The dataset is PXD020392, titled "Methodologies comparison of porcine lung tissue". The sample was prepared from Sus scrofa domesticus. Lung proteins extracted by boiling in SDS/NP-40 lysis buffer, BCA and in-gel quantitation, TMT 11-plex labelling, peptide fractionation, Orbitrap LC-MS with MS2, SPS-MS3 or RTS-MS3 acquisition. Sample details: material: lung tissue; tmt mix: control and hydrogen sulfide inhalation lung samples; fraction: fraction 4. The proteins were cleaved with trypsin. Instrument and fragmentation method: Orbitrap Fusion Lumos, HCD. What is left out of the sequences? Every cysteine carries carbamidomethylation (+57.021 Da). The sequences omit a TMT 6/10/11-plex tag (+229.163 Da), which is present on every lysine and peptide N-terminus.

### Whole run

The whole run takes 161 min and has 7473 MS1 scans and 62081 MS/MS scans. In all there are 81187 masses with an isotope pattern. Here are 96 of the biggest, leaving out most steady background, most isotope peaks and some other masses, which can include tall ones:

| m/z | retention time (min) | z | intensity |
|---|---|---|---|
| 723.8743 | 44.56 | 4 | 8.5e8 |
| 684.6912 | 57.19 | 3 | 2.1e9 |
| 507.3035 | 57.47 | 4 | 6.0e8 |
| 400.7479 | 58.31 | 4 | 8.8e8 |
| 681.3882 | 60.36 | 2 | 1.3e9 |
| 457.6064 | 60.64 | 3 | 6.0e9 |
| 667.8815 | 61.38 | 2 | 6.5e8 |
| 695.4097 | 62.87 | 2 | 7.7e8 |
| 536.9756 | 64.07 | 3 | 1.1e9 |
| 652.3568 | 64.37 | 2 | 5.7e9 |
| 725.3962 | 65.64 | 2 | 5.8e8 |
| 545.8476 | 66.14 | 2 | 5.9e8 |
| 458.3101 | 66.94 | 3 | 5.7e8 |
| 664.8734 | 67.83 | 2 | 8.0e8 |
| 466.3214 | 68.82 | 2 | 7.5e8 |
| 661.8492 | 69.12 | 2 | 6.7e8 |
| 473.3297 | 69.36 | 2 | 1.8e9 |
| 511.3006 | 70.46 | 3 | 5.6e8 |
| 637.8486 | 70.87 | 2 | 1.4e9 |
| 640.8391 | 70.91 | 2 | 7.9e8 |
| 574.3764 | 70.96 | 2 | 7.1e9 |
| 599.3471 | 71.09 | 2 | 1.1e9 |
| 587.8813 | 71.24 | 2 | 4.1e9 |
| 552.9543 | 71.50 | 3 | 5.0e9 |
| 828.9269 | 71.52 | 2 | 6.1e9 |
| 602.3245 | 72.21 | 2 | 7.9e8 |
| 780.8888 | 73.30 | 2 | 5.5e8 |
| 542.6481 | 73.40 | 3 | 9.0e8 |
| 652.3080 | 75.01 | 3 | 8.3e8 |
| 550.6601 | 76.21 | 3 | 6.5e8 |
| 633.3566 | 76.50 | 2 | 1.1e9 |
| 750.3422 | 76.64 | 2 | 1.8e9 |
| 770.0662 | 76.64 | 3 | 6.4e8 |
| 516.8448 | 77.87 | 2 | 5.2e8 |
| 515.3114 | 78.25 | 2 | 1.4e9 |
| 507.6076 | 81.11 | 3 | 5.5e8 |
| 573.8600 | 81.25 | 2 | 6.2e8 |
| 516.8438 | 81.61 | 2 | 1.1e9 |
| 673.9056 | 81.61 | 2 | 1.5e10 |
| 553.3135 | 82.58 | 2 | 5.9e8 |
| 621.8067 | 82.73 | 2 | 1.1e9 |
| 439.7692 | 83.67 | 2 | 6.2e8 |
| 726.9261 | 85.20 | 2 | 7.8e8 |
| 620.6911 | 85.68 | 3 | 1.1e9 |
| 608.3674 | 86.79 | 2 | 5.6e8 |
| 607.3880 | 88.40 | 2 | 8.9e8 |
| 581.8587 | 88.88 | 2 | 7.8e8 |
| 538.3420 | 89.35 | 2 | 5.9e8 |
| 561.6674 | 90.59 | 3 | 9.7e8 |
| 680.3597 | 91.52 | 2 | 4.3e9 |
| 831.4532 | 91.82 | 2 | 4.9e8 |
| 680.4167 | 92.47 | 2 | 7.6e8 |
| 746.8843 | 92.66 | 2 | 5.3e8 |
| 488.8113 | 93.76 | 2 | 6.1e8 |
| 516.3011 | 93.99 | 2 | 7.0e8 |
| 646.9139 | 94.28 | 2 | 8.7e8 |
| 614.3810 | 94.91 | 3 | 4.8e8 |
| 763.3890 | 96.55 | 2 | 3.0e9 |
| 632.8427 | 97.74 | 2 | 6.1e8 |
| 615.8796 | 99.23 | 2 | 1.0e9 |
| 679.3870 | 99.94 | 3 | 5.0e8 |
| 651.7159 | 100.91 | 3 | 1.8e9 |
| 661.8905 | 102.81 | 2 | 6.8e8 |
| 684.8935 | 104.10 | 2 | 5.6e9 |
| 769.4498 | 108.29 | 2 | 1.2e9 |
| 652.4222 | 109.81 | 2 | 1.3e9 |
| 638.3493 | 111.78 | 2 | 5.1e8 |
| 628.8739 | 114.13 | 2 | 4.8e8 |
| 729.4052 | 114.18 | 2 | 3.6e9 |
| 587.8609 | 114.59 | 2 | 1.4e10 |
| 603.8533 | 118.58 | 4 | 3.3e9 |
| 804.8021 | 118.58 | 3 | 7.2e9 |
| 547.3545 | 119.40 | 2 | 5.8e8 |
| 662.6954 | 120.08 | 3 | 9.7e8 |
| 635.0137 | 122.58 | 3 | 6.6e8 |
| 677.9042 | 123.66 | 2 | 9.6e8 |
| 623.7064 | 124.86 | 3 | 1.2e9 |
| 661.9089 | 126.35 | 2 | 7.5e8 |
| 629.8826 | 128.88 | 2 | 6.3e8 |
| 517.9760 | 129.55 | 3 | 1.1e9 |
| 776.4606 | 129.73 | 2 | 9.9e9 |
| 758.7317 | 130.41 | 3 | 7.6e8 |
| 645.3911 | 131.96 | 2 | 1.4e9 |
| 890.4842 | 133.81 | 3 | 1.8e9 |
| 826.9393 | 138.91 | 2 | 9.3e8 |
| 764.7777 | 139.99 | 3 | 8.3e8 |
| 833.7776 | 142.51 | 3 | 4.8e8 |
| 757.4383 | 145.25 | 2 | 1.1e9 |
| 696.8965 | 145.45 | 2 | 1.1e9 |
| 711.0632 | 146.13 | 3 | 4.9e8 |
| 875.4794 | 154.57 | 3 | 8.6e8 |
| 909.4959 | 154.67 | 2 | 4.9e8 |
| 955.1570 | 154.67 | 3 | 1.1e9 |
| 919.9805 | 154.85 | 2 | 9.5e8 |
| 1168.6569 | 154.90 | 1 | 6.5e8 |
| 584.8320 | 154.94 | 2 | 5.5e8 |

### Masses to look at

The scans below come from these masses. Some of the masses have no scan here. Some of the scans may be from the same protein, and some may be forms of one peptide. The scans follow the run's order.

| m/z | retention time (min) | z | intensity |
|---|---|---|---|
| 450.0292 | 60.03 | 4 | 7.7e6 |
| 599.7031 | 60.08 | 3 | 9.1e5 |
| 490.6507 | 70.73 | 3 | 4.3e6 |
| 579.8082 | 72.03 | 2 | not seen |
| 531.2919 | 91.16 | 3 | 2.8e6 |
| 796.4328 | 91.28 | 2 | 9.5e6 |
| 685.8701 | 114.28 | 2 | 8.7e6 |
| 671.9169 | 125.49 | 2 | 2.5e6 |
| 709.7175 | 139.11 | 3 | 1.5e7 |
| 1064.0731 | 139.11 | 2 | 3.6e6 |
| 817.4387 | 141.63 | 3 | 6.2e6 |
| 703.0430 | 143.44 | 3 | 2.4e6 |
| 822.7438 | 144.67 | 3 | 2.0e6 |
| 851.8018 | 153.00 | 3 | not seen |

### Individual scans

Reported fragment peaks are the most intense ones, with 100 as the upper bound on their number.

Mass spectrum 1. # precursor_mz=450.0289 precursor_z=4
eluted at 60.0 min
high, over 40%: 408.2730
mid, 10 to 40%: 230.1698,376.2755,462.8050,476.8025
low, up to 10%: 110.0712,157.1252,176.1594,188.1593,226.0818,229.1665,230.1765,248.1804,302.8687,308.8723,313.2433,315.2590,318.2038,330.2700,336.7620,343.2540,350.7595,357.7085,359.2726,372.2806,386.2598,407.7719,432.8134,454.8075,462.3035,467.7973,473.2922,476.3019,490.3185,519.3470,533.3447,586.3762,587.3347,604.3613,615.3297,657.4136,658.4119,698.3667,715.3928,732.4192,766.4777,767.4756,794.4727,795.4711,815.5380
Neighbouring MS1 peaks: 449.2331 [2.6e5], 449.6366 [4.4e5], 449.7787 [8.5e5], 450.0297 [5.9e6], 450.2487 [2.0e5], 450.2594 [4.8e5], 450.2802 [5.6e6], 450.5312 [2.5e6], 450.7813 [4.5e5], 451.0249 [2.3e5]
Interpretation: IKDHLQNNK
Confidence: confident
From: Nucleolar RNA helicase 2 (DDX21, A0A8D1LWS8)
Interpreted peaks:
- immonium H, 110.0712
- cleaved tag, 230.1698
- a1, 315.2590
- b4 3+, 318.2038
- b1, 343.2540
- b2 2+, 350.7595
- y1, 376.2755
- b3 2+, 408.2730
- b4-H2O 2+, 467.7973
- y2-NH3, 473.2922
- b4 2+, 476.8025
- y2, 490.3185
- b5 2+, 533.3447
- y3-NH3, 587.3347
- y3, 604.3613
- y4-NH3, 715.3928
- y4, 732.4192
- b3, 815.5380

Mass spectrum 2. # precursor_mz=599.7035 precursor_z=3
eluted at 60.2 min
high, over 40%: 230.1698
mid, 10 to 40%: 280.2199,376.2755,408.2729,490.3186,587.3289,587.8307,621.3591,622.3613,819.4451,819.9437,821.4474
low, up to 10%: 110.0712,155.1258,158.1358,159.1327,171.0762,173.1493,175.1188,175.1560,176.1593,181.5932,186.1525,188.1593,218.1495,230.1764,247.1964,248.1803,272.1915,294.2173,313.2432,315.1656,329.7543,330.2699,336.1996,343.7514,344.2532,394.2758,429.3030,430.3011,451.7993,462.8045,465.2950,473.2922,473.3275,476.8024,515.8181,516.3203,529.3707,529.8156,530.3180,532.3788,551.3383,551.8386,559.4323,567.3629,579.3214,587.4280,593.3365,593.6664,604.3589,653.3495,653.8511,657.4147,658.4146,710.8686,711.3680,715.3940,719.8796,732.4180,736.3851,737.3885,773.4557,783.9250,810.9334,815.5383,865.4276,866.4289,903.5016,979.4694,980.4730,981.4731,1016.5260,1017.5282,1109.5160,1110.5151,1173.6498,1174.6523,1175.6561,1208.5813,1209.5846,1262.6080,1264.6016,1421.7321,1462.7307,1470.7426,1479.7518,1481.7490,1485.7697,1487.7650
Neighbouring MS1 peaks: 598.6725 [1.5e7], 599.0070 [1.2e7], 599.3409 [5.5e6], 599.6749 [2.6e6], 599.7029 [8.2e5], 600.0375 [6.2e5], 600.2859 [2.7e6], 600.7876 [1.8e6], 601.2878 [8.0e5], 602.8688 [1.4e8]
Same neutral mass as scan 1, in a different charge state and at about the same time. The peaks in common include that scan's b3, b3 2+, b4 2+, y1, y2, y3 and y4.
Interpretation: IKDHLQNNK
Confidence: fairly confident
From: Nucleolar RNA helicase 2 (DDX21, A0A8D1LWS8)
Interpreted peaks:
- immonium H, 110.0712
- cleaved tag, 230.1698
- y1, 376.2755
- b3 2+, 408.2729
- y2-NH3, 473.2922
- b4 2+, 476.8024
- y2, 490.3186
- y3-NH3, 587.3289
- y3, 604.3589
- y4-NH3, 715.3940
- y4, 732.4180
- b3, 815.5383
Likely also present: KVENEDMNK (3+), giving y3 621.3591, y4 736.3851, y5 865.4276, y6 979.4694, b6 1173.6498

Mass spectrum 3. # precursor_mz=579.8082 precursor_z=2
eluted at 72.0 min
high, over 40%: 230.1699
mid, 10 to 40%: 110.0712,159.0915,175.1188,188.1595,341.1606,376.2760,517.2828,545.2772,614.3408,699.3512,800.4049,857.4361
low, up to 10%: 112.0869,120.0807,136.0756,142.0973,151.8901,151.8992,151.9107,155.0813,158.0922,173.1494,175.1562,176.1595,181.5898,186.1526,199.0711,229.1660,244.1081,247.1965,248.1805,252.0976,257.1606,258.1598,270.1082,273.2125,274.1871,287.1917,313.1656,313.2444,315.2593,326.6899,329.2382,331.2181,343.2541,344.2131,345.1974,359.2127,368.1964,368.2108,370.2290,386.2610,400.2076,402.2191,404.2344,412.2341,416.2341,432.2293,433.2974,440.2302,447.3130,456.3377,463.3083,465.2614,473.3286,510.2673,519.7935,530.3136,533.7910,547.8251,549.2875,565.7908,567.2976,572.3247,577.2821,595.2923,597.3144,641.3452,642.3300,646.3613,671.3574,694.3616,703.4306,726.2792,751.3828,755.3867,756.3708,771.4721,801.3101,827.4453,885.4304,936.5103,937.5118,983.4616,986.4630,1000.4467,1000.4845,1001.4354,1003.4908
Interpretation: EGEPGWVR
Confidence: confident
From: Galactosylgalactosylxylosylprotein 3-beta-glucuronosyltransferase (B3GAT3, A0A8D0T2H9)
Interpreted peaks:
- immonium R-NH3, 112.0869
- y1-NH3, 158.0922
- immonium W, 159.0915
- y1, 175.1188
- cleaved tag, 230.1699
- y2-NH3, 257.1606
- y2, 274.1871
- a1, 331.2181
- PGW internal, 341.1606
- b1, 359.2127
- b2, 416.2341
- PGWV internal, 440.2302
- y4, 517.2828
- b3, 545.2772
- y5-NH3, 597.3144
- y5, 614.3408
- b4, 642.3300
- a5, 671.3574
- b5, 699.3512
- y7, 800.4049
- a6, 857.4361
- b6, 885.4304

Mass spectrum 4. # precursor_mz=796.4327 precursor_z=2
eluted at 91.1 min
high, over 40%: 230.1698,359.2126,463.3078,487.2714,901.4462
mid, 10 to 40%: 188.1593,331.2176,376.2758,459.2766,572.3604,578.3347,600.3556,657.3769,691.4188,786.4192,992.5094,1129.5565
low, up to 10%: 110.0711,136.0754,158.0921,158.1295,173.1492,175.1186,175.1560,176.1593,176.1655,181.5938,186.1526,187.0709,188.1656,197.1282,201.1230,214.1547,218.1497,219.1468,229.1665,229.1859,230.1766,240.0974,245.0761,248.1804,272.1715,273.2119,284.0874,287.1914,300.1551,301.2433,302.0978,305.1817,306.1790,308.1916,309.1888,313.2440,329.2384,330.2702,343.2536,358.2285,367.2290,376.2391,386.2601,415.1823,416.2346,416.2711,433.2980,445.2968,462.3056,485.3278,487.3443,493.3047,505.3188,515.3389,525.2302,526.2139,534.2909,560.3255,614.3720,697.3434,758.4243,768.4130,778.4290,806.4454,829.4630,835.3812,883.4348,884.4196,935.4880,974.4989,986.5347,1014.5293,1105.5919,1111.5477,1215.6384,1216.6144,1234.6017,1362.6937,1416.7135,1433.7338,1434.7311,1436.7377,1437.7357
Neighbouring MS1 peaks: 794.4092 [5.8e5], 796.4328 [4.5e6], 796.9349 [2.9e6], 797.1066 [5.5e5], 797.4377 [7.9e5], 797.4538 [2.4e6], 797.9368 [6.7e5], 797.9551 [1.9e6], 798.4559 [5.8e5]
Interpretation: EQLGEDIDSK
Confidence: confident
From: Nucleolar RNA helicase 2 (DDX21, A0A8D1LWS8)
Interpreted peaks:
- GE internal, 187.0709
- cleaved tag, 230.1698
- ED internal, 245.0761
- GED-H2O internal, 284.0874
- LGE internal, 300.1551
- GED internal, 302.0978
- a1, 331.2176
- b1, 359.2126
- y1, 376.2758
- LGED internal, 415.1823
- y2-H2O, 445.2968
- a2, 459.2766
- y2, 463.3078
- b2, 487.2714
- y3-H2O, 560.3255
- a3, 572.3604
- y3, 578.3347
- b3, 600.3556
- b4, 657.3769
- y4, 691.4188
- a5, 758.4243
- b5-H2O, 768.4130
- b5, 786.4192
- y5, 806.4454
- b6-H2O, 883.4348
- b6-NH3, 884.4196
- b6, 901.4462
- y6, 935.4880
- y7-H2O, 974.4989
- a7, 986.5347
- y7, 992.5094
- b7, 1014.5293
- y8, 1105.5919
- b8-H2O, 1111.5477
- b8, 1129.5565
- y9-H2O, 1215.6384
- y9-NH3, 1216.6144

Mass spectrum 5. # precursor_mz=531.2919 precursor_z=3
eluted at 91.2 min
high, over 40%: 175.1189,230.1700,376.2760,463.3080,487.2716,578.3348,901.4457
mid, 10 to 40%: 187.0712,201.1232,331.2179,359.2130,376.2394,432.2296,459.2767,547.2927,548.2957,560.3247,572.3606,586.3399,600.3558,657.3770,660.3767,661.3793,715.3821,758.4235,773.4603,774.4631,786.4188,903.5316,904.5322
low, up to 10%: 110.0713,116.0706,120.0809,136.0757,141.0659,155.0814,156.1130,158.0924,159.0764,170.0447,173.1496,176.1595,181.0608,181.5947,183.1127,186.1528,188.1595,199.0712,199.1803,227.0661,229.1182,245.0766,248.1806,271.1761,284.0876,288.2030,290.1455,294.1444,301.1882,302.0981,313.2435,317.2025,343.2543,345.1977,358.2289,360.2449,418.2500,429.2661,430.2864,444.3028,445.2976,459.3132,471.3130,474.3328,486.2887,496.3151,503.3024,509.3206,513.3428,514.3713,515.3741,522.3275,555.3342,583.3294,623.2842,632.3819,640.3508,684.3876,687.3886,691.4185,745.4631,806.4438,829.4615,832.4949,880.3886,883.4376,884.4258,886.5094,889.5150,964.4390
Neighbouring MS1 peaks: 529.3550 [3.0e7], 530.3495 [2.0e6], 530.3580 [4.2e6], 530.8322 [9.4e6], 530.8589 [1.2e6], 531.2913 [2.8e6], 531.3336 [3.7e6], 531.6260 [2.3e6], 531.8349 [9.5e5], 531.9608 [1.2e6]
Same neutral mass as scan 4, in a different charge state and at about the same time. The peaks in common include that scan's b4, b5, b6, y1, y2, y3, y4 and y5.
Interpretation: EQLGEDIDSK
Confidence: confident
From: Nucleolar RNA helicase 2 (DDX21, A0A8D1LWS8)
Interpreted peaks:
- GE-CO internal, 159.0764
- GE internal, 187.0712
- DI-CO internal, 201.1232
- ED-H2O internal, 227.0661
- DI internal, 229.1182
- cleaved tag, 230.1700
- ED internal, 245.0766
- GED-H2O internal, 284.0876
- GED internal, 302.0981
- a1, 331.2179
- b1, 359.2130
- y1, 376.2760
- y2-H2O, 445.2976
- a2, 459.2767
- y2, 463.3080
- b2, 487.2716
- y3-H2O, 560.3247
- a3, 572.3606
- y3, 578.3348
- b3-NH3, 583.3294
- b3, 600.3558
- b4-NH3, 640.3508
- b4, 657.3770
- y4, 691.4185
- a5, 758.4235
- b5, 786.4188
- y5, 806.4438
- b6-H2O, 883.4376
- b6-NH3, 884.4258
- b6, 901.4457

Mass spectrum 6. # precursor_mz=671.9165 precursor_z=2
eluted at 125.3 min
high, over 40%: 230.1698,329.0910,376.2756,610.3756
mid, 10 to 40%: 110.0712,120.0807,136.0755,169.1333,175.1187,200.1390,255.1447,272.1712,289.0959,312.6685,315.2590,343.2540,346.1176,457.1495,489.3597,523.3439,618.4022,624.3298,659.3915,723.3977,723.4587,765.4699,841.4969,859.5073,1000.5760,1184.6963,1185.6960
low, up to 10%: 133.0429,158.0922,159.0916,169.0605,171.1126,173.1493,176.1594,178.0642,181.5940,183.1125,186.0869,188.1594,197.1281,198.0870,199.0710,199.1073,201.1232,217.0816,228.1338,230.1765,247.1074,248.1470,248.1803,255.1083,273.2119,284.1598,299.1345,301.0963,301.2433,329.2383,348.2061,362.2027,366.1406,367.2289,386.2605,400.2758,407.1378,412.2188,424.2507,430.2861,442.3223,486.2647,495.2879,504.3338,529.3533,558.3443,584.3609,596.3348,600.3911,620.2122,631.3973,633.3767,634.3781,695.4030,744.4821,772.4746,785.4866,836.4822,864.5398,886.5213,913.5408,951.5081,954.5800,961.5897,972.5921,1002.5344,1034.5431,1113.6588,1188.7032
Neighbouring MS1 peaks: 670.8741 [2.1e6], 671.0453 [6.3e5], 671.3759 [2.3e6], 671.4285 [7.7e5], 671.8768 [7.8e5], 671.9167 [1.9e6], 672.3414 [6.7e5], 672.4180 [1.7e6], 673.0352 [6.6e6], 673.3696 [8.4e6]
Interpretation: LSQTLSLVPR
Confidence: confident
From: Galactosylgalactosylxylosylprotein 3-beta-glucuronosyltransferase (B3GAT3, A0A8D0T2H9)
Interpreted peaks:
- y1-NH3, 158.0922
- y1, 175.1187
- cleaved tag, 230.1698
- y2-NH3, 255.1447
- y2, 272.1712
- a1, 315.2590
- b1, 343.2540
- b2, 430.2861
- b3, 558.3443
- a4, 631.3973
- b4, 659.3915
- a5, 744.4821
- b5, 772.4746
- y7, 785.4866
- b6-H2O, 841.4969
- b6, 859.5073
- y8, 913.5408
- b7-H2O, 954.5800
- b7, 972.5921
- y9, 1000.5760

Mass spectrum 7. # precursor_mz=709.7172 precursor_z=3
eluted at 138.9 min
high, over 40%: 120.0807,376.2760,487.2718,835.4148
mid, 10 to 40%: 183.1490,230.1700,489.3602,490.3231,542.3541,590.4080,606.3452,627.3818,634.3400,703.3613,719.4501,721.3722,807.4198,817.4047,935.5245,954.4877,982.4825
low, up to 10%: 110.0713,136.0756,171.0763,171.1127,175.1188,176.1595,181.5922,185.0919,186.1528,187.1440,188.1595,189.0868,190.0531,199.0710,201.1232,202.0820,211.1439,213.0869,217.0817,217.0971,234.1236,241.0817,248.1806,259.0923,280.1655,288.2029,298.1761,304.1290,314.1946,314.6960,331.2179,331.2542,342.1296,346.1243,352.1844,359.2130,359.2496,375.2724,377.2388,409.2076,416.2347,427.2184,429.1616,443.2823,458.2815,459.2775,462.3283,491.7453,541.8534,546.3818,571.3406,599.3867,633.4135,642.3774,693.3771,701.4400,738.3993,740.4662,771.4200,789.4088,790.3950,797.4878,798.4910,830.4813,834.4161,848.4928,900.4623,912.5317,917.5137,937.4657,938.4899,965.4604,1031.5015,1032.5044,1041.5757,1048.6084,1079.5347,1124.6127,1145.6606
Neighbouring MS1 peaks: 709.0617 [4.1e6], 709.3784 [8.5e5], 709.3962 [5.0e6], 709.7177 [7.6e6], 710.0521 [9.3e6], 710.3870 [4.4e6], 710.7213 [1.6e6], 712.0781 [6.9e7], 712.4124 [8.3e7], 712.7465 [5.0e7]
Interpretation: EGAFSNFPISEETIK
Confidence: confident
From: Nucleolar RNA helicase 2 (DDX21, A0A8D1LWS8)
Interpreted peaks:
- immonium F, 120.0807
- PI-CO internal, 183.1490
- SE-CO internal, 189.0868
- SE-H2O internal, 199.0710
- IS internal, 201.1232
- SN internal, 202.0820
- PI internal, 211.1439
- SE internal, 217.0817
- cleaved tag, 230.1700
- EE-H2O internal, 241.0817
- EE internal, 259.0923
- PIS-H2O internal, 280.1655
- PIS internal, 298.1761
- a1, 331.2179
- SEE internal, 346.1243
- b1, 359.2130
- y1-NH3, 359.2496
- y1, 376.2760
- b2, 416.2347
- PISE internal, 427.2184
- a3, 459.2775
- b3, 487.2718
- y2, 489.3602
- y3, 590.4080
- a4, 606.3452
- b4, 634.3400
- a5, 693.3771
- y4-H2O, 701.4400
- b5-H2O, 703.3613
- y4, 719.4501
- b5, 721.3722
- y11-H2O 2+, 738.3993
- a6, 807.4198
- b6-H2O, 817.4047
- y5-H2O, 830.4813
- b6, 835.4148
- y5, 848.4928
- y6-H2O, 917.5137
- y6, 935.5245
- a7, 954.4877
- b7-NH3, 965.4604
- b7, 982.4825
- y7, 1048.6084
- b8, 1079.5347
- y8, 1145.6606

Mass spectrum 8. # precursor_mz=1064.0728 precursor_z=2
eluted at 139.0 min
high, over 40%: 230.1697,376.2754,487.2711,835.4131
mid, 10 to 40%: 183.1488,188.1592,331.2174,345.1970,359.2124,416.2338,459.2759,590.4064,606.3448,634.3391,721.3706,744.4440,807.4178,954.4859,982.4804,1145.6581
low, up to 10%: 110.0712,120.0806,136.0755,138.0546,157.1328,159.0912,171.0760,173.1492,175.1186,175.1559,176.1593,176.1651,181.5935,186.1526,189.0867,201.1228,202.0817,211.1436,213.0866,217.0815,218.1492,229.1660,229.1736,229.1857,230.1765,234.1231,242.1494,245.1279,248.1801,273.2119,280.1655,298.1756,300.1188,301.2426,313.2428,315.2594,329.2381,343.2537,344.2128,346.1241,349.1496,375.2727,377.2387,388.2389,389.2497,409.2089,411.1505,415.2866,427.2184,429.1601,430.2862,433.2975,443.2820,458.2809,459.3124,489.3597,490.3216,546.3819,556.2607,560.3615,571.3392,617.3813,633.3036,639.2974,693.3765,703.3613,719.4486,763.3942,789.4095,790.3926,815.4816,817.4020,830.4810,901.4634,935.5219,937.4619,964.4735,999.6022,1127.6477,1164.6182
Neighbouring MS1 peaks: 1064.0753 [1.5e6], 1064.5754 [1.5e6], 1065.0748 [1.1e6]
Same neutral mass as scan 7, at another charge and at about the same time. Recurring here: that scan's b6, b7, y1, y2, y3, y4, y6 and y8.
Interpretation: EGAFSNFPISEETIK
Confidence: confident
From: Nucleolar RNA helicase 2 (DDX21, A0A8D1LWS8)
Interpreted peaks:
- immonium F, 120.0806
- PI-CO internal, 183.1488
- SE-CO internal, 189.0867
- IS internal, 201.1228
- SN internal, 202.0817
- PI internal, 211.1436
- SE internal, 217.0815
- cleaved tag, 230.1697
- FP internal, 245.1279
- PIS-H2O internal, 280.1655
- PIS internal, 298.1756
- a1, 331.2174
- SEE internal, 346.1241
- FSN internal, 349.1496
- b1, 359.2124
- y1, 376.2754
- a2, 388.2389
- b2, 416.2338
- PISE internal, 427.2184
- a3, 459.2759
- b3, 487.2711
- y2, 489.3597
- PISEE internal, 556.2607
- y3, 590.4064
- a4, 606.3448
- b4, 634.3391
- a5, 693.3765
- b5-H2O, 703.3613
- y4, 719.4486
- b5, 721.3706
- a6, 807.4178
- b6-H2O, 817.4020
- y5-H2O, 830.4810
- b6, 835.4131
- y6, 935.5219
- a7, 954.4859
- b7-H2O, 964.4735
- b7, 982.4804
- y8-H2O, 1127.6477
- y8, 1145.6581

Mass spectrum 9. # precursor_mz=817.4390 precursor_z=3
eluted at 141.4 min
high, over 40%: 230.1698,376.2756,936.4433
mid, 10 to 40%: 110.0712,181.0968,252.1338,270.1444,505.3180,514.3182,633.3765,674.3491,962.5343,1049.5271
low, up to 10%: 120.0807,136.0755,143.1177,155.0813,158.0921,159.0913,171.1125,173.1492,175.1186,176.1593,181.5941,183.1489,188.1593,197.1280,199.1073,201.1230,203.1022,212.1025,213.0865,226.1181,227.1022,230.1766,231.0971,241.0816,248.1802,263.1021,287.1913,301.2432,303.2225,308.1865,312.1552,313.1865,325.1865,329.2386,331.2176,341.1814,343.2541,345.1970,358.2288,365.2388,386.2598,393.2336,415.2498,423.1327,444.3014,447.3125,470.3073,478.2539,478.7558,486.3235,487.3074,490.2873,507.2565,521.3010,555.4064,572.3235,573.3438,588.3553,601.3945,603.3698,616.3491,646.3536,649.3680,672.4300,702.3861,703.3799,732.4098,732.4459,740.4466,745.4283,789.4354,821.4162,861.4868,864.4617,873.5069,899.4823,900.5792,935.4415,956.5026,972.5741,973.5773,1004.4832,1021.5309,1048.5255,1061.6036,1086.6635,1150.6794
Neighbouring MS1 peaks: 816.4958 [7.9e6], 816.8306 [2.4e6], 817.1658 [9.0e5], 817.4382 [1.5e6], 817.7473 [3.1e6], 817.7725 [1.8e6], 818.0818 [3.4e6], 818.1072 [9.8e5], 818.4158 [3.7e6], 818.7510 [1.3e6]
Interpretation: QGVCFDIPTAAVTEVQEK
Confidence: confident
From: Nucleolar RNA helicase 2 (DDX21, A0A8D1LWS8)
Interpreted peaks:
- immonium F, 120.0807
- AV-CO internal, 143.1177
- AV internal, 171.1125
- PT-H2O internal, 181.0968
- PT internal, 199.1073
- VT internal, 201.1230
- TE-CO internal, 203.1022
- TE-H2O internal, 213.0865
- cleaved tag, 230.1698
- TE internal, 231.0971
- PTA-H2O internal, 252.1338
- FD internal, 263.1021
- PTA internal, 270.1444
- y3-H2O 2+, 308.1865
- PTAA internal, 341.1814
- b1, 358.2288
- y1, 376.2756
- b2, 415.2498
- CFD internal, 423.1327
- a3, 486.3235
- y2-H2O, 487.3074
- y2, 505.3180
- b3, 514.3182
- y3-NH3, 616.3491
- y3, 633.3765
- a4, 646.3536
- b4, 674.3491
- y4, 732.4459
- b5, 821.4162
- y5, 861.4868
- b6, 936.4433
- y6, 962.5343
- a7, 1021.5309
- b7, 1049.5271
- y7, 1061.6036

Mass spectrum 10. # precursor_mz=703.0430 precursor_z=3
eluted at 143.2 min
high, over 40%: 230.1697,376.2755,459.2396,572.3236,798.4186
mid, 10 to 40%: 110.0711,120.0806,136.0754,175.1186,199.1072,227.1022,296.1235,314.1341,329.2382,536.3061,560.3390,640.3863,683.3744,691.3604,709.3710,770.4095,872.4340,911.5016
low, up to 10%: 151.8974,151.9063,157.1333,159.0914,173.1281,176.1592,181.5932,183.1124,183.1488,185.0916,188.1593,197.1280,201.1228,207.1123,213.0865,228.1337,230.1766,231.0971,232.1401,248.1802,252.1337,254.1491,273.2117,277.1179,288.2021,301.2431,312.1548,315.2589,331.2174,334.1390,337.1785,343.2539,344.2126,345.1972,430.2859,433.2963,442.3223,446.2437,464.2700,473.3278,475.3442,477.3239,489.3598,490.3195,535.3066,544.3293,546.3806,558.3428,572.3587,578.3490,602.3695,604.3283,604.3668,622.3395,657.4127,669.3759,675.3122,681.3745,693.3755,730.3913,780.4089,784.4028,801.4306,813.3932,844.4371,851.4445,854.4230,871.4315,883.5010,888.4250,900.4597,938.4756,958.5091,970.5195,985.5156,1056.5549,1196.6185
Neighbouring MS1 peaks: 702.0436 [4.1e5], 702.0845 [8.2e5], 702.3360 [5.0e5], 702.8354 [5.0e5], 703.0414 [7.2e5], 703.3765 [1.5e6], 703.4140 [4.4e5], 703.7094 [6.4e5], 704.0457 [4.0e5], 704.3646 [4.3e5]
Interpretation: NDIPEIPESISFCK
Confidence: confident
From: Leucine-rich repeat-containing protein 1 (LRRC1, A0A4X1UIR5)
Interpreted peaks:
- immonium F, 120.0806
- cleaved tag, 230.1697
- PES-H2O internal, 296.1235
- PES internal, 314.1341
- b1, 344.2126
- y1, 376.2755
- b2, 459.2396
- y2, 536.3061
- a3, 544.3293
- b3, 572.3236
- b4, 669.3759
- y3, 683.3744
- y4, 770.4095
- b5-H2O, 780.4089
- b5, 798.4186
- b6, 911.5016
- y6, 970.5195
- y8, 1196.6185

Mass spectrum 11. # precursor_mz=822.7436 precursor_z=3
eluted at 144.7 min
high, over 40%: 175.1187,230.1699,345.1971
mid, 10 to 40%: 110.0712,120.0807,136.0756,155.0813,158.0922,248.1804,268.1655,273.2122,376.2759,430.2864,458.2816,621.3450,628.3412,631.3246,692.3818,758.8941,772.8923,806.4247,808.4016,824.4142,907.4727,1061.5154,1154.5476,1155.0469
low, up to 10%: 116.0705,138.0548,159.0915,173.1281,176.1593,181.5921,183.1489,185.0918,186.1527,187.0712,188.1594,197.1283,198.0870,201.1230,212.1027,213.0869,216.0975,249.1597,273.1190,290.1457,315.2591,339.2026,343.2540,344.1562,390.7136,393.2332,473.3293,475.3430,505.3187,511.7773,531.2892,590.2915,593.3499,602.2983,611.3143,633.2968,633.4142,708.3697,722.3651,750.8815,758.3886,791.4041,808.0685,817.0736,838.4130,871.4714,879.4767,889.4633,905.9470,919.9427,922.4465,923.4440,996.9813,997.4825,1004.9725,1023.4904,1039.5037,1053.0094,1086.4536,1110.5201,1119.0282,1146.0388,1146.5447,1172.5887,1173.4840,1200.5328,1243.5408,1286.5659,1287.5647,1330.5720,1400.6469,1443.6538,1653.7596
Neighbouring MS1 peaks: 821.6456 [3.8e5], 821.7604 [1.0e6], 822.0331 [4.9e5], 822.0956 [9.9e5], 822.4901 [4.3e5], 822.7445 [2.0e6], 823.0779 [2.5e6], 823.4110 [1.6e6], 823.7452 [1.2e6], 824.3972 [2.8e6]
Interpretation: unknown

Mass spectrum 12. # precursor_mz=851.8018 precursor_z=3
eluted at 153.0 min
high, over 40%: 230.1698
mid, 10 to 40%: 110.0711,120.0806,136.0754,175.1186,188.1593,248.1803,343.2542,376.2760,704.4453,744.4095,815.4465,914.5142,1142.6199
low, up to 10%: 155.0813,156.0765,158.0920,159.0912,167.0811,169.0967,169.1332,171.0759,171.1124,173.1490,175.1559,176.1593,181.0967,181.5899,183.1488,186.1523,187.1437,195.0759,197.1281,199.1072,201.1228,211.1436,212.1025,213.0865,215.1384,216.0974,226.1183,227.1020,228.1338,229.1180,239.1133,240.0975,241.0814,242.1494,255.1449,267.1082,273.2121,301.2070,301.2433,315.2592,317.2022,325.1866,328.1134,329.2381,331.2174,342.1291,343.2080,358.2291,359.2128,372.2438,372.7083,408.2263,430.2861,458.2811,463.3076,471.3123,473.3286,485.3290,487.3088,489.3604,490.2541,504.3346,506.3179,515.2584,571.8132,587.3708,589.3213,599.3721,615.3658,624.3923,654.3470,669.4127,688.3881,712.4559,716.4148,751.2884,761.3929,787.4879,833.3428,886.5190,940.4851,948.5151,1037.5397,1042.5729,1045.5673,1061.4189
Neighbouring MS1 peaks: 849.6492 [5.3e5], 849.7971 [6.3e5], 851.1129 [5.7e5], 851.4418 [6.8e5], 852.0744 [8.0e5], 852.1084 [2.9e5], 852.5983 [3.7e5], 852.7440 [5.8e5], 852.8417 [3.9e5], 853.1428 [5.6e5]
Interpretation: ISGQEAVQQLQPPEDGLFLVR
Confidence: confident
From: Tyrosine-protein kinase (MATK, A0A8D1UAC7)
Interpreted peaks:
- immonium F, 120.0806
- y1-NH3, 158.0920
- y1, 175.1186
- cleaved tag, 230.1698
- a1, 315.2592
- PED internal, 342.1291
- b1, 343.2542
- b2, 430.2861
- b3, 487.3088
- y10 2+, 571.8132
- a4, 587.3708
- b4, 615.3658
- y6, 704.4453
- a5, 716.4148
- b5, 744.4095
- b6, 815.4465
- a7, 886.5190
- b7, 914.5142
- y8, 948.5151
- b8, 1042.5729
- y9, 1045.5673
- y10, 1142.6199

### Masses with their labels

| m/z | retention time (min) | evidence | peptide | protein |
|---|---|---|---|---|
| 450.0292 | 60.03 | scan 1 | IKDHLQNNK | DDX21 |
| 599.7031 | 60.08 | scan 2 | IKDHLQNNK | DDX21 |
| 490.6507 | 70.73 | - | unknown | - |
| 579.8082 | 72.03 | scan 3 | EGEPGWVR | B3GAT3 |
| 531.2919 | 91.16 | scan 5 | EQLGEDIDSK | DDX21 |
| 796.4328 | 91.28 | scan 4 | EQLGEDIDSK | DDX21 |
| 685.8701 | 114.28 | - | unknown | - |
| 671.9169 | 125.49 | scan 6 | LSQTLSLVPR | B3GAT3 |
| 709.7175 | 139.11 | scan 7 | EGAFSNFPISEETIK | DDX21 |
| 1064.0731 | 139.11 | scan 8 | EGAFSNFPISEETIK | DDX21 |
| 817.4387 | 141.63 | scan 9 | QGVCFDIPTAAVTEVQEK | DDX21 |
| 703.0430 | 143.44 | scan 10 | NDIPEIPESISFCK | LRRC1 |
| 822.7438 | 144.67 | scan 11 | unknown | - |
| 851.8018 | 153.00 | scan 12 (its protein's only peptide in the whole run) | ISGQEAVQQLQPPEDGLFLVR | MATK (rests on one peptide) |

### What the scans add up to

- Scans 1, 2, 4, 5, 7, 8 and 9: 4 peptides of Nucleolar RNA helicase 2 (DDX21, A0A8D1LWS8). These scans cover residues 186-200, 320-328, 660-669 and 680-697 of its 784 residues.
- Scans 3 and 6: 2 peptides of Galactosylgalactosylxylosylprotein 3-beta-glucuronosyltransferase (B3GAT3, A0A8D0T2H9). These scans cover residues 96-105 and 147-154 of its 384 residues.